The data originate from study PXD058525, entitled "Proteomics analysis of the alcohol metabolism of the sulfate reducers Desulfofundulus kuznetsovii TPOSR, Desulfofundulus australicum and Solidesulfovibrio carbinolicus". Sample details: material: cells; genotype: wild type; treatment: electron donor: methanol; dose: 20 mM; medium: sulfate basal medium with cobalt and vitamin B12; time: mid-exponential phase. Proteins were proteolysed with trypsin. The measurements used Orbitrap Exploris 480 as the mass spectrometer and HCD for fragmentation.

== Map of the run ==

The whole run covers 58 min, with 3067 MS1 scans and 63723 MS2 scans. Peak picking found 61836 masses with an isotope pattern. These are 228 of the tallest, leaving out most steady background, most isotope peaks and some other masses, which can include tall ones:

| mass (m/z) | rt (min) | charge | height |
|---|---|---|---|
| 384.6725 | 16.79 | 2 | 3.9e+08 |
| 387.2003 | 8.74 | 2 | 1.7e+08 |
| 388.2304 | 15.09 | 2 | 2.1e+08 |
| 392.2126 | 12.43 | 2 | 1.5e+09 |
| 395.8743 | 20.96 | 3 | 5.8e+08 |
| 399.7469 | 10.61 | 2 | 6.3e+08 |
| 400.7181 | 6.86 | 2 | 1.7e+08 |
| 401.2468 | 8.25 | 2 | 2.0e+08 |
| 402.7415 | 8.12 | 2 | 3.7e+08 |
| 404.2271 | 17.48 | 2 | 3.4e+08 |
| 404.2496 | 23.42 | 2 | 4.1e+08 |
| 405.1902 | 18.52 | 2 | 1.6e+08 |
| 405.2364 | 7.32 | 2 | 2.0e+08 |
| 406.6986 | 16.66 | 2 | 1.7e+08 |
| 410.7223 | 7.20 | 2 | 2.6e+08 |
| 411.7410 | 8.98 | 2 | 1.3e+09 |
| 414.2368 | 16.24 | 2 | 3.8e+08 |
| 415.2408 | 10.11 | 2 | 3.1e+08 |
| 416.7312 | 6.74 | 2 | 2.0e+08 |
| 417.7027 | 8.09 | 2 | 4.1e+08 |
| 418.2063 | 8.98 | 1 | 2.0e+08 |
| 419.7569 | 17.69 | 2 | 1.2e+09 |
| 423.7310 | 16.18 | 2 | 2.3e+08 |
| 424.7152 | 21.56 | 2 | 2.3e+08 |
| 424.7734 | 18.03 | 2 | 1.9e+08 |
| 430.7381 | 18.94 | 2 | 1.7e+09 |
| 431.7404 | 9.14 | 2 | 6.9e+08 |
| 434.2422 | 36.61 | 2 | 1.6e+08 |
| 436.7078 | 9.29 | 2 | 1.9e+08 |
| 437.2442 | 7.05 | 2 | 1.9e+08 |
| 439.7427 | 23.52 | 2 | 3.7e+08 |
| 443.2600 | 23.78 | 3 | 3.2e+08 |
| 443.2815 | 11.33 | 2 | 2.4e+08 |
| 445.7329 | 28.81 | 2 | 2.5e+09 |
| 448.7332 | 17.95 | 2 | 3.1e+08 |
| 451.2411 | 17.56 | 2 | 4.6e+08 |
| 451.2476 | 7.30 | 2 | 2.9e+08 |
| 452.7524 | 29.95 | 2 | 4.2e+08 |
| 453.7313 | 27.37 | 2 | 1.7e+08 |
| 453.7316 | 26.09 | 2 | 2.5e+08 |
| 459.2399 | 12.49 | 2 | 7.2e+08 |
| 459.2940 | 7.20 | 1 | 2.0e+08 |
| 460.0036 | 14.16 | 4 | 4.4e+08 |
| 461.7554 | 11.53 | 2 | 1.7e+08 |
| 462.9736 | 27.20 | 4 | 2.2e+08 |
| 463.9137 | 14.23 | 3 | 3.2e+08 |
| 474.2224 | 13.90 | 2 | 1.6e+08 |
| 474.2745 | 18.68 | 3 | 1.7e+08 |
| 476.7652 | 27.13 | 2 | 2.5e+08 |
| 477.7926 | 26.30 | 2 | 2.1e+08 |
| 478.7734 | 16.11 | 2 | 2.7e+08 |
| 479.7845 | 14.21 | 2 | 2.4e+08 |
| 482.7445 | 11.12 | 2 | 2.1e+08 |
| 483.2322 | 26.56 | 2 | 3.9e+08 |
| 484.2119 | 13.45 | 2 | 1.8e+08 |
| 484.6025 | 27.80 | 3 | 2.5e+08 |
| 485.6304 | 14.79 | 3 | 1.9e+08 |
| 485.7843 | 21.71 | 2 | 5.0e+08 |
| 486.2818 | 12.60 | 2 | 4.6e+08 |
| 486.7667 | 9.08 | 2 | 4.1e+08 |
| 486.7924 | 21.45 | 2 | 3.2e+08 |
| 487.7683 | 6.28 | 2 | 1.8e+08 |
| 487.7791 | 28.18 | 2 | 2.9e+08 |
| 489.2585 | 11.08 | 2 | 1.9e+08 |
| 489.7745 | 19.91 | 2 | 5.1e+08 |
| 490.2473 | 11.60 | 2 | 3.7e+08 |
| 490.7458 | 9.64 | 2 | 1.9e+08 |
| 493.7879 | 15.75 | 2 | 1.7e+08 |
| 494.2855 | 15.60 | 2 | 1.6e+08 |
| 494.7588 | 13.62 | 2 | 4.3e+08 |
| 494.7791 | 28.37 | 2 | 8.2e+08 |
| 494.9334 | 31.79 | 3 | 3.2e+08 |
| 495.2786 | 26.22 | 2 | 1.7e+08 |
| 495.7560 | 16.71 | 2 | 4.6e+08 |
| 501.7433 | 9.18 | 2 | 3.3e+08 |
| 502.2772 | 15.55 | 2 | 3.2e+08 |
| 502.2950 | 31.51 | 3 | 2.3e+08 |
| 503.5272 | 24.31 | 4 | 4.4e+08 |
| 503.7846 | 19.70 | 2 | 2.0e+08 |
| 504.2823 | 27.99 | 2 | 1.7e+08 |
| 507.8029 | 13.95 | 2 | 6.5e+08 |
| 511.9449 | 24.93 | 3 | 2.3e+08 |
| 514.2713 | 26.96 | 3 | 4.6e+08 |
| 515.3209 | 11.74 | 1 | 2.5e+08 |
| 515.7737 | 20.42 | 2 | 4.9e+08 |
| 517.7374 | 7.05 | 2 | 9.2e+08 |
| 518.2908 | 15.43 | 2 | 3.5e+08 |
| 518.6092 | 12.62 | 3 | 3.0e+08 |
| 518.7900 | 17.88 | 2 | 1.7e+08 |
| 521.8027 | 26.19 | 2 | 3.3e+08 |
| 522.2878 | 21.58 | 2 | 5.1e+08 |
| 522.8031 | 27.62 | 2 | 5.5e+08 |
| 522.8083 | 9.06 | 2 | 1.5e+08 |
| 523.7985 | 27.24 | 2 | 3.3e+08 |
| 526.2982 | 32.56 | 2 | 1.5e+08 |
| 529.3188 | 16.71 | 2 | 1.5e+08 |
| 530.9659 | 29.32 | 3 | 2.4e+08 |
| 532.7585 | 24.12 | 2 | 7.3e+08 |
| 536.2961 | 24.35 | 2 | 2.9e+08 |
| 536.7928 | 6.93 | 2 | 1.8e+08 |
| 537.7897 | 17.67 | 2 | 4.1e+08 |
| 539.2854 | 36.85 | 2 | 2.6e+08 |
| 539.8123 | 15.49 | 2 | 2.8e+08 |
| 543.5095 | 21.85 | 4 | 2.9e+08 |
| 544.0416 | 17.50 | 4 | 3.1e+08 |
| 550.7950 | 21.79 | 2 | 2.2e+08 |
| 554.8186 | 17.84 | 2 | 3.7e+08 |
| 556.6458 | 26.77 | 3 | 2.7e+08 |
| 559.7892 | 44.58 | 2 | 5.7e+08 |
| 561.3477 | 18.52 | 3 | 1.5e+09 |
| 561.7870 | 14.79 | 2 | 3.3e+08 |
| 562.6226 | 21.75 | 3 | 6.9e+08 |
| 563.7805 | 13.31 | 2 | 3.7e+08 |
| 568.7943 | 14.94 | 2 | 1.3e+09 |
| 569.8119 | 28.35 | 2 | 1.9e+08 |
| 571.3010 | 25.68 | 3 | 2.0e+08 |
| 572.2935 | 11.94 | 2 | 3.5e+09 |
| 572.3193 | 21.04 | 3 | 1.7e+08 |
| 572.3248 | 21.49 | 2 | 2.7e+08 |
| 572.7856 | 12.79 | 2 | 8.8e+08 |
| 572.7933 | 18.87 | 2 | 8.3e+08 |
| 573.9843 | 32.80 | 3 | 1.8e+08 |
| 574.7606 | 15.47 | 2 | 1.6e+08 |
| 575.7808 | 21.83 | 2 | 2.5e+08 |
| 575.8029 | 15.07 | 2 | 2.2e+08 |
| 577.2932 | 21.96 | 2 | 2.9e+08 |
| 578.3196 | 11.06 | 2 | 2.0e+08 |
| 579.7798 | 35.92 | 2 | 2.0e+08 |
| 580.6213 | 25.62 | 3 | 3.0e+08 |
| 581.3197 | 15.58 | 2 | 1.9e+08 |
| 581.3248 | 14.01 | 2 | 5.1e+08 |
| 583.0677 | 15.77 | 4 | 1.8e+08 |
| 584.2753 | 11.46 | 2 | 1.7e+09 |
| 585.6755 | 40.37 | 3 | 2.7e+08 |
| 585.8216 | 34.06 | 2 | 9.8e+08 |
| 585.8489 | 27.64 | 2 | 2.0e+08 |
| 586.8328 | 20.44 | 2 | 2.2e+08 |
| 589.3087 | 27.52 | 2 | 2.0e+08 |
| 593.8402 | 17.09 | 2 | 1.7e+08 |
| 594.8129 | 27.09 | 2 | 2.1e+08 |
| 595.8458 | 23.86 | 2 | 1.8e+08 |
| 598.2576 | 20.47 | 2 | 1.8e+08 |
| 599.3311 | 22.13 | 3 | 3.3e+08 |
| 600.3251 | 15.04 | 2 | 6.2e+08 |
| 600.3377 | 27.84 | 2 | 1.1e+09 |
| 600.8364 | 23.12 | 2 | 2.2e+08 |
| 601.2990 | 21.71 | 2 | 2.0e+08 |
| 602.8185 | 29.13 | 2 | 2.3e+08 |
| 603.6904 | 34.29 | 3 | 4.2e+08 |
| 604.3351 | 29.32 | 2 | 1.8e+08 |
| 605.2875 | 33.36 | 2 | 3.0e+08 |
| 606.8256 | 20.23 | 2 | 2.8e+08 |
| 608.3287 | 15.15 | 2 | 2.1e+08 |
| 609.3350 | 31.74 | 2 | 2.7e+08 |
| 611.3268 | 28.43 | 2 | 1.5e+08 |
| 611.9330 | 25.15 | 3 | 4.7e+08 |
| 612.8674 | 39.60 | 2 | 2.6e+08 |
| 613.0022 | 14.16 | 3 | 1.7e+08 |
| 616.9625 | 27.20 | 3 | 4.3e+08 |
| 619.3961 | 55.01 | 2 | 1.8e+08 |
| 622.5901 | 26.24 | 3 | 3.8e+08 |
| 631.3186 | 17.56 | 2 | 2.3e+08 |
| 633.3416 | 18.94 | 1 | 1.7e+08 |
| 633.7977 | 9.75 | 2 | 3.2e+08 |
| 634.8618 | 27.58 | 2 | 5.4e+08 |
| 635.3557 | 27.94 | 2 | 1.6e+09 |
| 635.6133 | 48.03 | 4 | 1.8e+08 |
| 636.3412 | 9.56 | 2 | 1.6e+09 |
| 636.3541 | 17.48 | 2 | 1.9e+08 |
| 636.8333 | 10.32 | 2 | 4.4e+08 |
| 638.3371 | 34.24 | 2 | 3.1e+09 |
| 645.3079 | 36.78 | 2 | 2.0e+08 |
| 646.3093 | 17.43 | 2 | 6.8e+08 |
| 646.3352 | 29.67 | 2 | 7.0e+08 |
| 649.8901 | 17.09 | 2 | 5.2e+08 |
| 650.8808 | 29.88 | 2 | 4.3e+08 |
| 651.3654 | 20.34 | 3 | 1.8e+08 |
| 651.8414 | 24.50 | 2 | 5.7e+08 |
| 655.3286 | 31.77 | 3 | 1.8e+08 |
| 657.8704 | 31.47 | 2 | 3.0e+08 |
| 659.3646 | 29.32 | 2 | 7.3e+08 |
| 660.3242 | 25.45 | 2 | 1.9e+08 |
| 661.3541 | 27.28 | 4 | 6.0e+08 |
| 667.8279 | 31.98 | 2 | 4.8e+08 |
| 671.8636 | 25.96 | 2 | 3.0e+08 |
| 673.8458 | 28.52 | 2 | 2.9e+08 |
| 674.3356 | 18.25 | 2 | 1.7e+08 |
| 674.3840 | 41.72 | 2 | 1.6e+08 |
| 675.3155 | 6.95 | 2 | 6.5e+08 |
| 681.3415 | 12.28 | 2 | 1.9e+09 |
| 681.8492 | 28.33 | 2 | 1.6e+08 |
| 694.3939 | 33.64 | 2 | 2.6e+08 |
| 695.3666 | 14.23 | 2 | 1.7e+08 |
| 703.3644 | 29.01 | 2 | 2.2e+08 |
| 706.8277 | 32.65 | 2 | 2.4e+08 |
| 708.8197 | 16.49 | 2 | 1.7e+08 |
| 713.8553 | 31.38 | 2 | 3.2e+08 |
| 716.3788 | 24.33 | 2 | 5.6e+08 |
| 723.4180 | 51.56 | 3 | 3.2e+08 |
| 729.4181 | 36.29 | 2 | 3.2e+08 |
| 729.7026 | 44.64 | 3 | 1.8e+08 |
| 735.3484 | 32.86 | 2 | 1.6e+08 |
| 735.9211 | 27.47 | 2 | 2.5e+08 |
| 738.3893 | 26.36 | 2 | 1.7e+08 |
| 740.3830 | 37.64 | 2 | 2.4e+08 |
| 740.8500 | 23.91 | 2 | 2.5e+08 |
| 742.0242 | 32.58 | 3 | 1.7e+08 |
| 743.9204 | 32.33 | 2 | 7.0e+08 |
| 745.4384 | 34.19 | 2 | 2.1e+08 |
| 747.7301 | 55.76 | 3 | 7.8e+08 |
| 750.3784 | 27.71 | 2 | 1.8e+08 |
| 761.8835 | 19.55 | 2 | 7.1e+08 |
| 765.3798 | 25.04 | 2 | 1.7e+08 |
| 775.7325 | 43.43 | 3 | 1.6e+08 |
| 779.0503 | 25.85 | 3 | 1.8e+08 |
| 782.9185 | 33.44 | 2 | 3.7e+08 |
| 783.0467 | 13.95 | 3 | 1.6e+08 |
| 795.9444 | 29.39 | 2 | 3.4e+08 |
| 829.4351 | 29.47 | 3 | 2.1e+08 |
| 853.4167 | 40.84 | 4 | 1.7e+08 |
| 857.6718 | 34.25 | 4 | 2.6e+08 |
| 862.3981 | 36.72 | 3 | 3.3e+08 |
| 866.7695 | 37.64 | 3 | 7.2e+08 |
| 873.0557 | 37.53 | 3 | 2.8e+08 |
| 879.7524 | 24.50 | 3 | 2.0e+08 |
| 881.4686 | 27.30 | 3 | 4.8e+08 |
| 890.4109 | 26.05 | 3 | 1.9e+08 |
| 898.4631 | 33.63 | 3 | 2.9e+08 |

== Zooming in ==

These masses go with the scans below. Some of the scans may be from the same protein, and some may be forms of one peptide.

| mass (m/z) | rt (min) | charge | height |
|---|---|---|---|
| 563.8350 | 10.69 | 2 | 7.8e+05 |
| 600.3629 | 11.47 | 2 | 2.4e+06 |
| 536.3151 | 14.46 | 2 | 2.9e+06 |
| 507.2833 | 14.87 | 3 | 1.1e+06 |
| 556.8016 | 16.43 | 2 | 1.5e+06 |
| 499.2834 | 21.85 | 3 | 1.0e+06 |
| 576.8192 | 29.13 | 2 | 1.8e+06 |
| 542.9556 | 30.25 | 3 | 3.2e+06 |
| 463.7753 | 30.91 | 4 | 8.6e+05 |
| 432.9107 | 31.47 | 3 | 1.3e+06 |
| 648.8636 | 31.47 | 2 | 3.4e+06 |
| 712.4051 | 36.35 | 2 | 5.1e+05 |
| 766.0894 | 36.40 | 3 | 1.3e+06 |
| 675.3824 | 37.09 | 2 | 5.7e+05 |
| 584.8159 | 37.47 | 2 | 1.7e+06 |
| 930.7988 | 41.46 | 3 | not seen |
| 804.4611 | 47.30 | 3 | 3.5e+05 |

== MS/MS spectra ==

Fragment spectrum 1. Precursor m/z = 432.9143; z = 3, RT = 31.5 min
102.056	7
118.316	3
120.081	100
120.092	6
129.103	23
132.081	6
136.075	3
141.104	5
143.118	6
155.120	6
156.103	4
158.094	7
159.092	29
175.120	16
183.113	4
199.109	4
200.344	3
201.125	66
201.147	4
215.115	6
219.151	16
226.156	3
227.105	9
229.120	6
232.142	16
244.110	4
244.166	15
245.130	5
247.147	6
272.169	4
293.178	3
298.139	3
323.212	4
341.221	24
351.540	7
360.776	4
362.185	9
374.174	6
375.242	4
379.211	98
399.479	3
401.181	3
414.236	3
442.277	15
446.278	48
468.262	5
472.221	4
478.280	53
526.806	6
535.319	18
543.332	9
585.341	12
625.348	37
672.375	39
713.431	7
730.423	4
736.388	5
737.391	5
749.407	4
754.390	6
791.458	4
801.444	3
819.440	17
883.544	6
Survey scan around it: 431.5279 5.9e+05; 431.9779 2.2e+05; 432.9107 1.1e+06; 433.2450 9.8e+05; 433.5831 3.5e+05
Matched peaks: imm E 102.056; imm F 120.081; y1-NH3 158.094; y1 175.120; int. PE-CO 199.109; y2-NH3 215.115; int. FV-CO 219.151; int. PE 227.105; y2 232.142; int. FV 247.147; b5++ 272.169; int. APE 298.139; y3-NH3 362.185; int. PEF 374.174; b3 375.242; y3 379.211; b4 446.278; y4 478.280; b5 543.332; y5 625.348; b6 672.375; y6-H2O 736.388; y6 754.390; b7 819.440
Top candidate: KFVAPEFVFGR
Estimated probability: 90%
Protein: Alcohol dehydrogenase (C3Y92_10025, A0A4P6HLS0, Solidesulfovibrio carbinolicus)

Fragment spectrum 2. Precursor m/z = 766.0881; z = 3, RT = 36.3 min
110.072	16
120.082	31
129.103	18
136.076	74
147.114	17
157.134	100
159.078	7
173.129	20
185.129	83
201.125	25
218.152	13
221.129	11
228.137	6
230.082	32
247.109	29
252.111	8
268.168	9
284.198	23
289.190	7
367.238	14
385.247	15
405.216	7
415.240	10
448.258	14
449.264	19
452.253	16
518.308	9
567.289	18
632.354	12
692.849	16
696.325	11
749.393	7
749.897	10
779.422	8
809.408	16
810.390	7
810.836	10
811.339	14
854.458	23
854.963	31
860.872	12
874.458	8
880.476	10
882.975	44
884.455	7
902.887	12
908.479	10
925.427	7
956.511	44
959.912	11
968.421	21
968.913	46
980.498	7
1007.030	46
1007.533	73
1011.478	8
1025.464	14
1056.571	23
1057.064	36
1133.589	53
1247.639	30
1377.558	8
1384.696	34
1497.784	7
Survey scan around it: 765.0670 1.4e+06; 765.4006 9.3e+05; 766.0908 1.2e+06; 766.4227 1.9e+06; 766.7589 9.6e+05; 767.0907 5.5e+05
Matched peaks: imm H 110.072; imm F 120.082; y1-H2O 129.103; imm Y 136.076; y1 147.114; a2 157.134; b2 185.129; y2-NH3 201.125; y2 218.152; int. QV 228.137; int. HN 252.111; int. GPI 268.168; b3 284.198; y3 289.190; b4-H2O 367.238; b4 385.247; int. VTFG 405.216; int. FGPI 415.240; y4 452.253; y5 567.289; y12++ 692.849; y6 696.325; y13++ 749.393; y13++ M+1 749.897; y7 809.408; y15++ 854.458; y15++ M+1 854.963; y16-NH3++ 874.458; y16++ 882.975; y8 908.479; y17++ 956.511; y18++ 1007.030; y18++ M+1 1007.533; y19++ 1056.571; y19++ M+1 1057.064; y10 1133.589; y11 1247.639; y12 1384.696; y13 1497.784
Top candidate: AIVTFGPIIHNPQVLEDYAAK
Estimated probability: 99%
Protein: 4-hydroxy-3-methylbut-2-enyl diphosphate reductase (ispH, A0A4P6HMV3, Solidesulfovibrio carbinolicus)

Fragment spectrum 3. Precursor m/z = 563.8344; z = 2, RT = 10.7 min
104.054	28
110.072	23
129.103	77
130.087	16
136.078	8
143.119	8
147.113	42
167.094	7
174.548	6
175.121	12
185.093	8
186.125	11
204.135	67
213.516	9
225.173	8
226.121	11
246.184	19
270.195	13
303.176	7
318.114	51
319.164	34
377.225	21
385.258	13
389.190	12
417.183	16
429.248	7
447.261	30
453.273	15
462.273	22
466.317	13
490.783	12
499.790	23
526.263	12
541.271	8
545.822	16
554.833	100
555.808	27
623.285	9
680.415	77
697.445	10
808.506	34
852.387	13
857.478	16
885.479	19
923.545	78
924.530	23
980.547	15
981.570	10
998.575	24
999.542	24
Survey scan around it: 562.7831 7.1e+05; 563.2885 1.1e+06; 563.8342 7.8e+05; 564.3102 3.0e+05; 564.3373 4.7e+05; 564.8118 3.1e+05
Matched peaks: y1-H2O 129.103; y1-NH3 130.087; y1 147.113; y2-H2O 186.125; y2 204.135; b2 270.195; y3 319.164; y8++ 429.248; y4 447.261; b8-H2O++ 453.273; b8++ 462.273; b4 466.317; b9++ 490.783; precursor-H2O++ 554.833; b6 680.415; b7 808.506; y8 857.478; b8 923.545; b9 980.547
Top candidate: RLPVVDKDGK
Estimated probability: 99%
Protein: CBS domain-containing protein (C3Y92_10935, A0A4P6I1P3, Solidesulfovibrio carbinolicus)

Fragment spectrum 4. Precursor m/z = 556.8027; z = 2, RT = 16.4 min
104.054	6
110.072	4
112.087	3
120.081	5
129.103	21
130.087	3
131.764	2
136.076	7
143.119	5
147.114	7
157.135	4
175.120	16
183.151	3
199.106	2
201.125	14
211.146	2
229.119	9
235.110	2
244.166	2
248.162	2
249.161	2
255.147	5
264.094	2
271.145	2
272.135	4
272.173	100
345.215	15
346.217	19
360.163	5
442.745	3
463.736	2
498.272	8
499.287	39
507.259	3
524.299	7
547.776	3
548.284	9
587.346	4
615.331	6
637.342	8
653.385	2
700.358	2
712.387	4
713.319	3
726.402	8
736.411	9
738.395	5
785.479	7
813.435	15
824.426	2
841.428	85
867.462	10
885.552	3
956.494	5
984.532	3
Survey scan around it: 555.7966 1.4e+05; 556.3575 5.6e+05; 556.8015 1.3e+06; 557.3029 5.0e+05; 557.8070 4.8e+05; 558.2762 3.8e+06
Matched peaks: imm M 104.054; imm R-NH3 112.087; y1 175.120; a2 201.125; b2 229.119; y2-NH3 255.147; y2 272.173; b3 360.163; y7++ 442.745; y4 498.272; y8++ 499.287; precursor-NH3++ 548.284; b5 615.331; y5-NH3 637.342; b6 712.387; y6-NH3 736.411; a7 813.435; b7 841.428; y7-NH3 867.462
Top candidate: DLMVRPEPR
Estimated probability: 99%
Protein: Histidine phosphatase family protein (C3Y92_00860, A0A4P6HGI7, Solidesulfovibrio carbinolicus)

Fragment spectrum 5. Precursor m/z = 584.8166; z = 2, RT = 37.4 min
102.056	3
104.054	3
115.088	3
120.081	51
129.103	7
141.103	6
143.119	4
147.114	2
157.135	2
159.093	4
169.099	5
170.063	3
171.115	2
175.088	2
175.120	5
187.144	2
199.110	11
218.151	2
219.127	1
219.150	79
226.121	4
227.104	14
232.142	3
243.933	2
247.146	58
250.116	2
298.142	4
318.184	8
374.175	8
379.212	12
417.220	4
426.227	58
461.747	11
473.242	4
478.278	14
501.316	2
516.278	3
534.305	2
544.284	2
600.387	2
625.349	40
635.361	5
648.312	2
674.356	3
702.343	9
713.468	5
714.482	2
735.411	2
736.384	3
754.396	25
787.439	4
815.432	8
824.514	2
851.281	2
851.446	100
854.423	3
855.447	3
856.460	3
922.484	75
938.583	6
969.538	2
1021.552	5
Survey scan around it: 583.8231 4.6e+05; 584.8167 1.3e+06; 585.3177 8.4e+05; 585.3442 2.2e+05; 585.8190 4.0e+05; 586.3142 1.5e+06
Relative to scan 1, the neutral mass is about 128.10 Da lighter. Recurring here: that scan's y1, y2, y3, y4, y5 and y6. Shifted by that mass: that scan's b3 to 247.146 (b2 here), b4 to 318.184 (b3 here), b6 to 544.284 (b5 here).
Matched peaks: imm E 102.056; imm F 120.081; int. AP-CO 141.103; int. VA-CO 143.119; int. AP 169.099; int. VA 171.115; y1 175.120; int. PE-CO 199.110; a2 219.150; int. PE 227.104; y2 232.142; b2 247.146; int. APE 298.142; b3 318.184; int. PEF 374.175; y3 379.212; y7-H2O++ 417.220; y7++ 426.227; y8++ 461.747; int. PEFV 473.242; y4 478.278; b5 544.284; y5 625.349; y6-H2O 736.384; y6 754.396; y7 851.446; y8 922.484; y9 1021.552
Top candidate: FVAPEFVFGR
Estimated probability: 99%
Protein: Alcohol dehydrogenase (C3Y92_10025, A0A4P6HLS0, Solidesulfovibrio carbinolicus)

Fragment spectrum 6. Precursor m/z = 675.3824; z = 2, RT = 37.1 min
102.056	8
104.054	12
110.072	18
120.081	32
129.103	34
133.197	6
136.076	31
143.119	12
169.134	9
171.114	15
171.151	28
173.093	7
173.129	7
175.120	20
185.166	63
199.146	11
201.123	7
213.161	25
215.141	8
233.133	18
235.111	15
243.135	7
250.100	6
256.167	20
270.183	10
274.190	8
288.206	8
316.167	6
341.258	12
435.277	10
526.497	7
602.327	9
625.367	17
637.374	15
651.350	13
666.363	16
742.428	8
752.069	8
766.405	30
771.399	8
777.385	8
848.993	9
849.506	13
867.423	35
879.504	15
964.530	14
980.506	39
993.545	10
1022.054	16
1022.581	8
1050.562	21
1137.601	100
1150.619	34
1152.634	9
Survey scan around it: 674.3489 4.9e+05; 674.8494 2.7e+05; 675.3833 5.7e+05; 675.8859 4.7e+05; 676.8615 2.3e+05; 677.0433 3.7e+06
Matched peaks: imm F 120.081; a2 171.151; y1 175.120; b2 199.146; b3 256.167; int. VGI 270.183; y3 435.277; y5 651.350; precursor-NH3++ 666.363; y7 867.423; y8 980.506; y10 1150.619
Top candidate: VVGIITDTDIFR via the M+1 peak
Estimated probability: 99%
Protein: CBS domain-containing protein (C3Y92_10935, A0A4P6I1P3, Solidesulfovibrio carbinolicus)

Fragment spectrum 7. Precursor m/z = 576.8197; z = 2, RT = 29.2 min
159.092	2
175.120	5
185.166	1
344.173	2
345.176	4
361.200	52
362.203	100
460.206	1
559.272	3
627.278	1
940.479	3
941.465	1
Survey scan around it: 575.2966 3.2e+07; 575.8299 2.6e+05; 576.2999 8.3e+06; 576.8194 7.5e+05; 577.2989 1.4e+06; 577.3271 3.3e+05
Matched peaks: y1 175.120; a2 185.166; y5 627.278; y8 940.479
Top candidate: IVSILSSYDR
Estimated probability: 90%
Protein: CBS domain-containing protein (C3Y92_10935, A0A4P6I1P3, Solidesulfovibrio carbinolicus)

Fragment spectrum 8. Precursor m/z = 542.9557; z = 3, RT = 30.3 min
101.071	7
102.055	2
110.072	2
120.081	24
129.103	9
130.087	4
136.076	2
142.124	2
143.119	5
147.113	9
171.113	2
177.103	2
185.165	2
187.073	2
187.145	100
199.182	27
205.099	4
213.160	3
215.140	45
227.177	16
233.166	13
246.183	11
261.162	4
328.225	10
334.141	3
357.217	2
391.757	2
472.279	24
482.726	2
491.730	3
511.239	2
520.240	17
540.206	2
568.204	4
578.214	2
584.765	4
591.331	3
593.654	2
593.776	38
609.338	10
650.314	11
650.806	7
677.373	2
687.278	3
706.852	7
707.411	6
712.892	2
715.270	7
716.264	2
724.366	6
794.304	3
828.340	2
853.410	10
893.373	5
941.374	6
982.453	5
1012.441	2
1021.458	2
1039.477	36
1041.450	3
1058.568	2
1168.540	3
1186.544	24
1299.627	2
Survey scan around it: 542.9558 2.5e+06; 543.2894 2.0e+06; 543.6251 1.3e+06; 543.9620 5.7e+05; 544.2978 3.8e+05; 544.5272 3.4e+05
Matched peaks: imm E 102.055; imm H 110.072; imm F 120.081; y1-H2O 129.103; y1-NH3 130.087; y1 147.113; int. FG-CO 177.103; int. GE 187.073; a2 187.145; int. LL-CO 199.182; int. FG 205.099; b2 215.140; int. LL 227.177; int. LF-CO 233.166; y2 246.183; int. LF 261.162; b3 328.225; int. FGE 334.141; y3-H2O 357.217; y4 472.279; y8-H2O++ 482.726; y8++ 491.730; y9-H2O++ 511.239; y9++ 520.240; y10-H2O++ 584.765; y5-H2O 591.331; y10++ 593.776; y5 609.338; y11++ 650.314; y6 724.366; y7 853.410; y8 982.453; y9-H2O 1021.458; y9 1039.477; y10-H2O 1168.540; y10 1186.544; y11 1299.627
Top candidate: TLLLFGEEDHPEVK
Estimated probability: 99%
Protein: 4-hydroxy-3-methylbut-2-enyl diphosphate reductase (ispH, A0A4P6HMV3, Solidesulfovibrio carbinolicus)

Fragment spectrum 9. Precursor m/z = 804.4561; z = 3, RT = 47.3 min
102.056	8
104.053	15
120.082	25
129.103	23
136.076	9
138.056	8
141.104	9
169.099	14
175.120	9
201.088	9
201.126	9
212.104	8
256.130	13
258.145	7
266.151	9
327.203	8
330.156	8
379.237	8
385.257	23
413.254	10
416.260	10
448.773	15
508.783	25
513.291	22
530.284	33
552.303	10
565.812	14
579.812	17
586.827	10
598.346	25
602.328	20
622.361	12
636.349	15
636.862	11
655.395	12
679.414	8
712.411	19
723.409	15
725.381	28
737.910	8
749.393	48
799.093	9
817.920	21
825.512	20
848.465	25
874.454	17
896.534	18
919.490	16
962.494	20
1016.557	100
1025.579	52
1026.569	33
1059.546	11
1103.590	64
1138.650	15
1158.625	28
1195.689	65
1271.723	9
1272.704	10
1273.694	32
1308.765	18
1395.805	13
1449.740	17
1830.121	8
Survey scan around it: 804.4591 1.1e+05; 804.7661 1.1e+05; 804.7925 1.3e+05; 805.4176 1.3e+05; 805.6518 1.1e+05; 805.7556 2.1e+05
Matched peaks: imm E 102.056; imm F 120.082; int. PA-CO 141.104; int. PA 169.099; y1 175.120; int. AE 201.088; int. VT 201.126; int. SPA 256.130; int. GVT 258.145; y5++ 266.151; b8++ 413.254; y4 416.260; b9++ 448.773; y10++ 508.783; b10++ 513.291; y11++ 552.303; b12++ 598.346; y6 602.328; b6 655.395; b7 712.411; b15-H2O++ 737.910; y7 749.393; y8 848.465; b9 896.534; y9 919.490; y10 1016.557; b10 1025.579; y11 1103.590; b11 1138.650; b12 1195.689; y13 1273.694; b13 1308.765; b14 1395.805
Top candidate: RLGVTQGLAELGISPAVFADLAGR
Estimated probability: 99%
Protein: Alcohol dehydrogenase (C3Y92_10025, A0A4P6HLS0, Solidesulfovibrio carbinolicus)

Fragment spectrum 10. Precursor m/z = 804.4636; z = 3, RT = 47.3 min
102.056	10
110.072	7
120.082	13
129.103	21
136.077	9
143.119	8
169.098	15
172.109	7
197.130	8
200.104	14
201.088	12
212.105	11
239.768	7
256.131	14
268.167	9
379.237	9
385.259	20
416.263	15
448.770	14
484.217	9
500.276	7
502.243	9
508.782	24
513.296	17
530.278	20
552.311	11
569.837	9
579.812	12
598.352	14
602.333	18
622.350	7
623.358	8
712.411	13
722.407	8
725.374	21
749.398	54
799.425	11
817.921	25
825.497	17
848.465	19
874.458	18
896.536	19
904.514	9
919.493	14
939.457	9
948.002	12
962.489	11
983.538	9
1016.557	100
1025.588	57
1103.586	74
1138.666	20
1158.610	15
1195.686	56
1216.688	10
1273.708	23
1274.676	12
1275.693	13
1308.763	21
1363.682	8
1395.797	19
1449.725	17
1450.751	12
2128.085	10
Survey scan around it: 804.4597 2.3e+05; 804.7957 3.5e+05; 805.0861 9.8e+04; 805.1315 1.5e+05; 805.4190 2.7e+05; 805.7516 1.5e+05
Same precursor as scan 9 and at about the same time. The peaks in common include scan 9's y6, y7, y8, y9, y10, y10++, y11 and y13.
Matched peaks: imm E 102.056; imm F 120.082; int. PA 169.098; int. AE 201.088; int. SPA 256.131; int. PAV 268.167; y4 416.263; b9++ 448.770; y10-NH3++ 500.276; y10++ 508.782; b10++ 513.296; b11++ 569.837; b12++ 598.352; y6 602.333; b7 712.411; y7 749.398; b8 825.497; y8 848.465; b9 896.536; y9 919.493; y10 1016.557; b10 1025.588; y11 1103.586; b11 1138.666; b12 1195.686; y12 1216.688; y13 1273.708; b13 1308.763; b14 1395.797
Top candidate: RLGVTQGLAELGISPAVFADLAGR
Estimated probability: 90%
Protein: Alcohol dehydrogenase (C3Y92_10025, A0A4P6HLS0, Solidesulfovibrio carbinolicus)

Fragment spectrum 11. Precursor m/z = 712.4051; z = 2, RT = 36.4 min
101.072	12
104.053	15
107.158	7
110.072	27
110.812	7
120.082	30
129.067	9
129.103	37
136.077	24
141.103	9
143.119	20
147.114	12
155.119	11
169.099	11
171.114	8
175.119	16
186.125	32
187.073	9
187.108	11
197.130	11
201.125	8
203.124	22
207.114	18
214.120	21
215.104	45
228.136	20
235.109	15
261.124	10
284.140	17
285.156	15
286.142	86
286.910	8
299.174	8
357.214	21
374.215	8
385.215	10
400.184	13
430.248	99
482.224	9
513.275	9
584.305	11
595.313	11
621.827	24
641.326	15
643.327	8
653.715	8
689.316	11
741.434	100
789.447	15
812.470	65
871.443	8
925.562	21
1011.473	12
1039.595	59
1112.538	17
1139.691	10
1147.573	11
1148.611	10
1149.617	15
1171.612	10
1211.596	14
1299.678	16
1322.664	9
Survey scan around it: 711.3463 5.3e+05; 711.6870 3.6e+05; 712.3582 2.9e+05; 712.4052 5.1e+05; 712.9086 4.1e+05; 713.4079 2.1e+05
Matched peaks: y1-H2O 129.103; int. AP-CO 141.103; int. AV-CO 143.119; y1 147.114; int. AP 169.099; int. AV 171.114; int. VN-CO 186.125; int. DA 187.073; a2 187.108; int. VN 214.120; b2 215.104; int. NL 228.136; int. PW 284.140; int. AVN 285.156; b3 286.142; int. NLA 299.174; a4 357.214; b4 385.215; int. DAVN 400.184; y3 430.248; b5-NH3 482.224; b6-NH3 595.313; y6 741.434; y7 812.470; y8 925.562; y9 1039.595
Top candidate: VDAVNLAPTLPWK
Estimated probability: 99%
Protein: Histidine phosphatase family protein (C3Y92_00860, A0A4P6HGI7, Solidesulfovibrio carbinolicus)

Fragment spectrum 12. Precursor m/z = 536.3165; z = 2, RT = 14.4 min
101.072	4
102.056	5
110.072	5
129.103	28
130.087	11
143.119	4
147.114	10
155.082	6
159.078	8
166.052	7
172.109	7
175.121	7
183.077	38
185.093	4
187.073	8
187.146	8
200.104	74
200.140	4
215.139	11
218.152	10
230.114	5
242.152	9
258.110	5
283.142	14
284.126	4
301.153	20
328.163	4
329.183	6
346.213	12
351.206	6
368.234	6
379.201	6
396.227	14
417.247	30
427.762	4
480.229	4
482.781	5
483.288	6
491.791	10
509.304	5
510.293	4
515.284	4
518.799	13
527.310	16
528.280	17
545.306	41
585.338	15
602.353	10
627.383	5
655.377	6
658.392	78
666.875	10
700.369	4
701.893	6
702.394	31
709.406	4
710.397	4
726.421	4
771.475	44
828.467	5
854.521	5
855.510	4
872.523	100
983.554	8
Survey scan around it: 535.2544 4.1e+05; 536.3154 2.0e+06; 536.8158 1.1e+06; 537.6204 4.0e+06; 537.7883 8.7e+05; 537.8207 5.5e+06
Matched peaks: imm Q 101.072; y1-H2O 129.103; y1-NH3 130.087; y1 147.114; a2 172.109; b2-NH3 183.077; int. TL-CO 187.146; b2 200.104; y2-H2O 200.140; int. TL 215.139; y2 218.152; int. QT 230.114; int. IQ 242.152; b3-H2O 283.142; b3-NH3 284.126; b3 301.153; int. QAQ 328.163; y3-NH3 329.183; y3 346.213; b4-H2O 396.227; y4 417.247; y8-H2O++ 427.762; y9-H2O++ 491.791; b5-H2O 509.304; b5-NH3 510.293; y5-NH3 528.280; y5 545.306; a6 627.383; b6 655.377; y6 658.392; b7 726.421; y7 771.475; y8-H2O 854.521; y8 872.523; y9-NH3 983.554
Top candidate: AQTLIQAQAK
Estimated probability: 99%
Protein: 4-hydroxy-3-methylbut-2-enyl diphosphate reductase (ispH, A0A4P6HMV3, Solidesulfovibrio carbinolicus)

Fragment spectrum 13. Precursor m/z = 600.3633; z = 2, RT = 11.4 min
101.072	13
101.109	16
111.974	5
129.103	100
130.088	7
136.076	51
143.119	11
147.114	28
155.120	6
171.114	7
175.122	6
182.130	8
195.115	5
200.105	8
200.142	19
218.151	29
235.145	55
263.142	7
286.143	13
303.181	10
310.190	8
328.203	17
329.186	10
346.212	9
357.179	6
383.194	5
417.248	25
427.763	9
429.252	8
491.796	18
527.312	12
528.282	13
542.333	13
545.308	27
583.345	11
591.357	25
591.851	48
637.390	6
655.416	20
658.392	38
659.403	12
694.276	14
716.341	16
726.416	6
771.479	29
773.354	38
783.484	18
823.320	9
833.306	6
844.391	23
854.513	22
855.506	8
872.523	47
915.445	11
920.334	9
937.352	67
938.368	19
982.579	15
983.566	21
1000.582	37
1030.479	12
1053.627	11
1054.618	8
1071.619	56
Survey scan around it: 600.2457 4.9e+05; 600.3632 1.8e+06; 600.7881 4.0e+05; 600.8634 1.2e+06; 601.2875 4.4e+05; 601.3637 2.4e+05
Relative to scan 12, this peptide measures about 128.09 Da heavier. Shared peaks include scan 12's y1, y2, y3, y4, y5, y6, y7 and y8. Shifted by that mass: scan 12's b2 to 328.203 (b3 here), b3 to 429.252 (b4 here), b6 to 783.484 (b7 here), b7 to 854.513 (b8 here).
Matched peaks: imm Q 101.072; a1 101.109; y1-H2O 129.103; y1-NH3 130.088; y1 147.114; b2-H2O 182.130; int. AQ 200.105; b2 200.142; y2 218.151; b3-H2O 310.190; b3 328.203; y3-NH3 329.186; y3 346.212; y4 417.248; b8++ 427.763; b4 429.252; b9++ 491.796; b10++ 527.312; y5-NH3 528.282; b5 542.333; y5 545.308; precursor-H2O++ 591.357; precursor-NH3++ 591.851; b6 655.416; y6 658.392; y7 771.479; b7 783.484; b8 854.513; y8-NH3 855.506; y8 872.523; b9 982.579; y9-NH3 983.566; y9 1000.582; b10 1053.627; y10-NH3 1054.618; y10 1071.619
Top candidate: KAQTLIQAQAK
Estimated probability: 99%
Protein: 4-hydroxy-3-methylbut-2-enyl diphosphate reductase (ispH, A0A4P6HMV3, Solidesulfovibrio carbinolicus)

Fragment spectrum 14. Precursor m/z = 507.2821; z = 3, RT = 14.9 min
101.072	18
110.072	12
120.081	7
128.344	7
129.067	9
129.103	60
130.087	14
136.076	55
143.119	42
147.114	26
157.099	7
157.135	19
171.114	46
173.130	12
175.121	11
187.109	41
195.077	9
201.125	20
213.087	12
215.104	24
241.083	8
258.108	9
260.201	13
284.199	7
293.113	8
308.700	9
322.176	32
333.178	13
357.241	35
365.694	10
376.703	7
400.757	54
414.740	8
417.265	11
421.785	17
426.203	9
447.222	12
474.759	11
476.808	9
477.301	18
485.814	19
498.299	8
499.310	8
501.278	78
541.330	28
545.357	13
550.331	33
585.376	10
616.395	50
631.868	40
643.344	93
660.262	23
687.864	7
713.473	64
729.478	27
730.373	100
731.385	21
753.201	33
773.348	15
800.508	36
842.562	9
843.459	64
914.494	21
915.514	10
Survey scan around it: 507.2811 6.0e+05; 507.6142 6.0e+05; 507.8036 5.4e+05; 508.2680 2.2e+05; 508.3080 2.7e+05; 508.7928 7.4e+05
Matched peaks: a1 101.072; y1-H2O 129.103; y1-NH3 130.087; imm Y 136.076; y1 147.114; b2-NH3 241.083; b2 258.108; y5++ 308.700; y7++ 421.785; y8-NH3++ 477.301; y8++ 485.814; precursor-H2O+++ 501.278; y9-H2O++ 541.330; y4 545.357; y9++ 550.331; y5 616.395; y10++ 631.868; b5-H2O 660.262; y6 729.478; b6-H2O 773.348; y7 842.562
Top candidate: QEYEQLIAKNRK
Estimated probability: 99%
Protein: Keratin, type I cytoskeletal 9 (KRT9, P35527, Homo sapiens) (or a close relative), a common contaminant

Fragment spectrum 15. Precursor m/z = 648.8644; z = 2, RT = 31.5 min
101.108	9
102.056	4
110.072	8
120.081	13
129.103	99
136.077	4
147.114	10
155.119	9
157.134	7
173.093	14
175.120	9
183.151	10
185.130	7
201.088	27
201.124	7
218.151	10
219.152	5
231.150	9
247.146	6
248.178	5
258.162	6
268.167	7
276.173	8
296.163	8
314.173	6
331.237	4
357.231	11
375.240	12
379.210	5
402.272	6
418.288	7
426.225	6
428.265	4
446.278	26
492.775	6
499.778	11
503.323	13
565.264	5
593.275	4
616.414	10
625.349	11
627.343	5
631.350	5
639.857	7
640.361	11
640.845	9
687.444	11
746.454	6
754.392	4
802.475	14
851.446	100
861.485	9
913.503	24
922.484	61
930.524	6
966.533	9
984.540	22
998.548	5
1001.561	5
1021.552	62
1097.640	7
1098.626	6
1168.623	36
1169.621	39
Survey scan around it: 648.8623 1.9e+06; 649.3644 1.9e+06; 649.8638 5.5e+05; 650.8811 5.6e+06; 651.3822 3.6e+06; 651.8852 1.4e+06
The same neutral mass as scan 1, at another charge and at about the same time. Recurring here: scan 1's b3, b4, y1, y3, y5 and y6.
Matched peaks: a1 101.108; imm E 102.056; imm F 120.081; y1 175.120; int. FV-CO 219.152; int. FV 247.146; a2 248.178; b2-H2O 258.162; int. VAP 268.167; b2 276.173; b3-H2O 357.231; b3 375.240; y3 379.210; y7++ 426.225; b4-H2O 428.265; b4 446.278; y5 625.349; precursor-H2O++ 639.857; y6 754.392; y7 851.446; y8 922.484; y9 1021.552; y10 1168.623; y10 M+1 1169.621
Top candidate: KFVAPEFVFGR
Estimated probability: 99%
Protein: Alcohol dehydrogenase (C3Y92_10025, A0A4P6HLS0, Solidesulfovibrio carbinolicus)

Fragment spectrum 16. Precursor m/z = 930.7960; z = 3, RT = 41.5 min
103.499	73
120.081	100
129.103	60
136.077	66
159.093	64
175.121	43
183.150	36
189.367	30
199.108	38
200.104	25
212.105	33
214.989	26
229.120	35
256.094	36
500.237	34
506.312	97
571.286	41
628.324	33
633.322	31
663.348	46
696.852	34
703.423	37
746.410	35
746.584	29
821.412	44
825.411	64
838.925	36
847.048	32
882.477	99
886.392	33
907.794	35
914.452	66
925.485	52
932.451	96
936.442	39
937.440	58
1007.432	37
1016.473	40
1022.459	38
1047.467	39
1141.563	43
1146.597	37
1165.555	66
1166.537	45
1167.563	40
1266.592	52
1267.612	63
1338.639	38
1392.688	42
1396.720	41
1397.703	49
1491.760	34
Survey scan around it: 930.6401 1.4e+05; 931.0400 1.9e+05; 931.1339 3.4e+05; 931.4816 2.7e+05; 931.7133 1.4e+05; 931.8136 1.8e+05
Matched peaks: imm F 120.081; imm Y 136.077; y1 175.121; b2 229.120; b10++ 571.286; b12++ 663.348; y6 821.412; y14++ 825.411; y7 936.442; y8-NH3 1047.467; b10 1141.563; y9 1165.555; y20-H2O++ 1167.563; y10 1266.592; b13 1396.720
Top candidate: LDLPHGPTYFLAAQTTQDEQEFLR
Estimated probability: 90%
Protein: 4-hydroxy-3-methylbut-2-enyl diphosphate reductase (ispH, A0A4P6HMV3, Solidesulfovibrio carbinolicus)

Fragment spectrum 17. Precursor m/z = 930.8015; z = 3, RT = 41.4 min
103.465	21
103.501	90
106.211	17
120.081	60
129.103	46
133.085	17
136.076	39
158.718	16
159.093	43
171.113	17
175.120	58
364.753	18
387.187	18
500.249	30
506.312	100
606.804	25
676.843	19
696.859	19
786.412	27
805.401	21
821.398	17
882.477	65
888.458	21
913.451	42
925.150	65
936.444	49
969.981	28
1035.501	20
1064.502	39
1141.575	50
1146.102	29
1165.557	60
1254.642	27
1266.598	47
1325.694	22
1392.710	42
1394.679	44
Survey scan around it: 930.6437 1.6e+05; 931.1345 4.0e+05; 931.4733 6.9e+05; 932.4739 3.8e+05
The same precursor as scan 16 and at about the same time. Shared peaks include that scan's b10, y1, y7, y9 and y10.
Matched peaks: imm F 120.081; imm Y 136.076; y1 175.120; y7 936.444; y8 1064.502; b10 1141.575; y9 1165.557; b11 1254.642; y10 1266.598; b12 1325.694; y11 1394.679
Top candidate: LDLPHGPTYFLAAQTTQDEQEFLR
Estimated probability: 90%
Protein: 4-hydroxy-3-methylbut-2-enyl diphosphate reductase (ispH, A0A4P6HMV3, Solidesulfovibrio carbinolicus)

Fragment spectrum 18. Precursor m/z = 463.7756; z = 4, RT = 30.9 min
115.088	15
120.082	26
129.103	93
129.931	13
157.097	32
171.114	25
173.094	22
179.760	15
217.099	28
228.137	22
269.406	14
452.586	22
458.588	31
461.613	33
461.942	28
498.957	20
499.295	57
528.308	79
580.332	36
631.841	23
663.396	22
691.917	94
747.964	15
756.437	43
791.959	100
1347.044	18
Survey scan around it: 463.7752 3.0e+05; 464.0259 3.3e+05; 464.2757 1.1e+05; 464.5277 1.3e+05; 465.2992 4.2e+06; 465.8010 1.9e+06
Matched peaks: int. GV-CO 129.103; int. GV 157.097; b2 171.114; int. GVA 228.137; y12+++ 461.613; y8++ 499.295; y14+++ 528.308; y16+++ 580.332; y11++ 663.396; y12++ 691.917; y13++ 756.437; y14++ 791.959
Top candidate: LGVAEGSLKPVLDELRR
Estimated probability: 90%
Protein: CBS domain-containing protein (C3Y92_10935, A0A4P6I1P3, Solidesulfovibrio carbinolicus)

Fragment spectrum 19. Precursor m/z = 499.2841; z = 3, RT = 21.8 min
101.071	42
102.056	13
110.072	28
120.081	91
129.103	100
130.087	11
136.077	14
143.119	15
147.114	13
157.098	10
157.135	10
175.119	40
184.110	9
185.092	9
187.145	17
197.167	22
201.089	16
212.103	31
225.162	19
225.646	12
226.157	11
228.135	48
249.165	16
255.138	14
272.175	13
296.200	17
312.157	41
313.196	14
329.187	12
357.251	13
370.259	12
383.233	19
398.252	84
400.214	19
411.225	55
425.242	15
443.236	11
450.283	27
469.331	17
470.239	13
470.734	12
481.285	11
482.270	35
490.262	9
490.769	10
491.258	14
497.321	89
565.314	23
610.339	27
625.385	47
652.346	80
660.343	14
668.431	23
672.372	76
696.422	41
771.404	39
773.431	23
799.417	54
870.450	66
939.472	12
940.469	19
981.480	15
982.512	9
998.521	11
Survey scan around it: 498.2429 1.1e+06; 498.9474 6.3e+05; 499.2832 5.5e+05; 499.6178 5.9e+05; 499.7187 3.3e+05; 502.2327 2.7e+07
Matched peaks: imm Q 101.071; imm F 120.081; y1 175.119; y3++ 225.646; int. VQ 228.135; b5++ 249.165; b6++ 313.196; a4 370.259; b4 398.252; y6++ 400.214; y3 450.283; a5 469.331; b5 497.321; y4 565.314; b6 625.385; y5 652.346; b7 696.422; y6 799.417; y7 870.450; y8-NH3 981.480; y8 998.521
Top candidate: RAAVVQAFSDFKR via the M+1 peak
Estimated probability: 99%
Protein: Alcohol dehydrogenase (C3Y92_10025, A0A4P6HLS0, Solidesulfovibrio carbinolicus)

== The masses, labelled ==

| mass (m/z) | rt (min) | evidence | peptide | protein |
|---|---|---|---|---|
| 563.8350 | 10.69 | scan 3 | RLPVVDKDGK | CBS domain-containing protein (A0A4P6I1P3) |
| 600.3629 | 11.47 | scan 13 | KAQTLIQAQAK | ispH |
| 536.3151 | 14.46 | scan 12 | AQTLIQAQAK | ispH |
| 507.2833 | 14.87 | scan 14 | QEYEQLIAKNRK | KRT9 of Homo sapiens (or a close relative), a contaminant |
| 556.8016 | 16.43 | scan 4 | DLMVRPEPR | Histidine phosphatase family protein (A0A4P6HGI7) |
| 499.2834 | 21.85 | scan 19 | RAAVVQAFSDFKR via the M+1 peak | Alcohol dehydrogenase (A0A4P6HLS0) |
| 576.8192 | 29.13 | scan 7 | IVSILSSYDR | CBS domain-containing protein (A0A4P6I1P3) |
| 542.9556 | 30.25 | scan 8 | TLLLFGEEDHPEVK | ispH |
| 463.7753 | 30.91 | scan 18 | LGVAEGSLKPVLDELRR | CBS domain-containing protein (A0A4P6I1P3) |
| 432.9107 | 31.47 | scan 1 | KFVAPEFVFGR | Alcohol dehydrogenase (A0A4P6HLS0) |
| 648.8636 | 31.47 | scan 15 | KFVAPEFVFGR | Alcohol dehydrogenase (A0A4P6HLS0) |
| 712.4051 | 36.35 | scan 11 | VDAVNLAPTLPWK | Histidine phosphatase family protein (A0A4P6HGI7) |
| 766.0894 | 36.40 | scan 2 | AIVTFGPIIHNPQVLEDYAAK | ispH |
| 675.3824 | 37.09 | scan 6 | VVGIITDTDIFR via the M+1 peak | CBS domain-containing protein (A0A4P6I1P3) |
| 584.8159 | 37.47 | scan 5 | FVAPEFVFGR | Alcohol dehydrogenase (A0A4P6HLS0) |
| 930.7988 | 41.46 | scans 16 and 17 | LDLPHGPTYFLAAQTTQDEQEFLR | ispH |
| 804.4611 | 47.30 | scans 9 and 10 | RLGVTQGLAELGISPAVFADLAGR | Alcohol dehydrogenase (A0A4P6HLS0) |

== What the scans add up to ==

- Scans 1, 5, 9, 10, 15 and 19: 4 peptides of Alcohol dehydrogenase (C3Y92_10025, A0A4P6HLS0, Solidesulfovibrio carbinolicus). These scans cover residues 11-21 and 326-362 of its 393 residues.
- Scans 2, 8, 12, 13, 16 and 17: 5 peptides of 4-hydroxy-3-methylbut-2-enyl diphosphate reductase (ispH, A0A4P6HMV3, Solidesulfovibrio carbinolicus). These scans cover residues 37-57, 106-116, 120-133 and 155-178 of its 286 residues.
- Scans 3, 6, 7 and 18: 4 peptides of CBS domain-containing protein (C3Y92_10935, A0A4P6I1P3, Solidesulfovibrio carbinolicus). These scans cover residues 34-43, 119-130, 149-165 and 170-179 of its 218 residues.
- Scans 4 and 11: 2 peptides of Histidine phosphatase family protein (C3Y92_00860, A0A4P6HGI7, Solidesulfovibrio carbinolicus). These scans cover residues 71-79 and 189-201 of its 205 residues.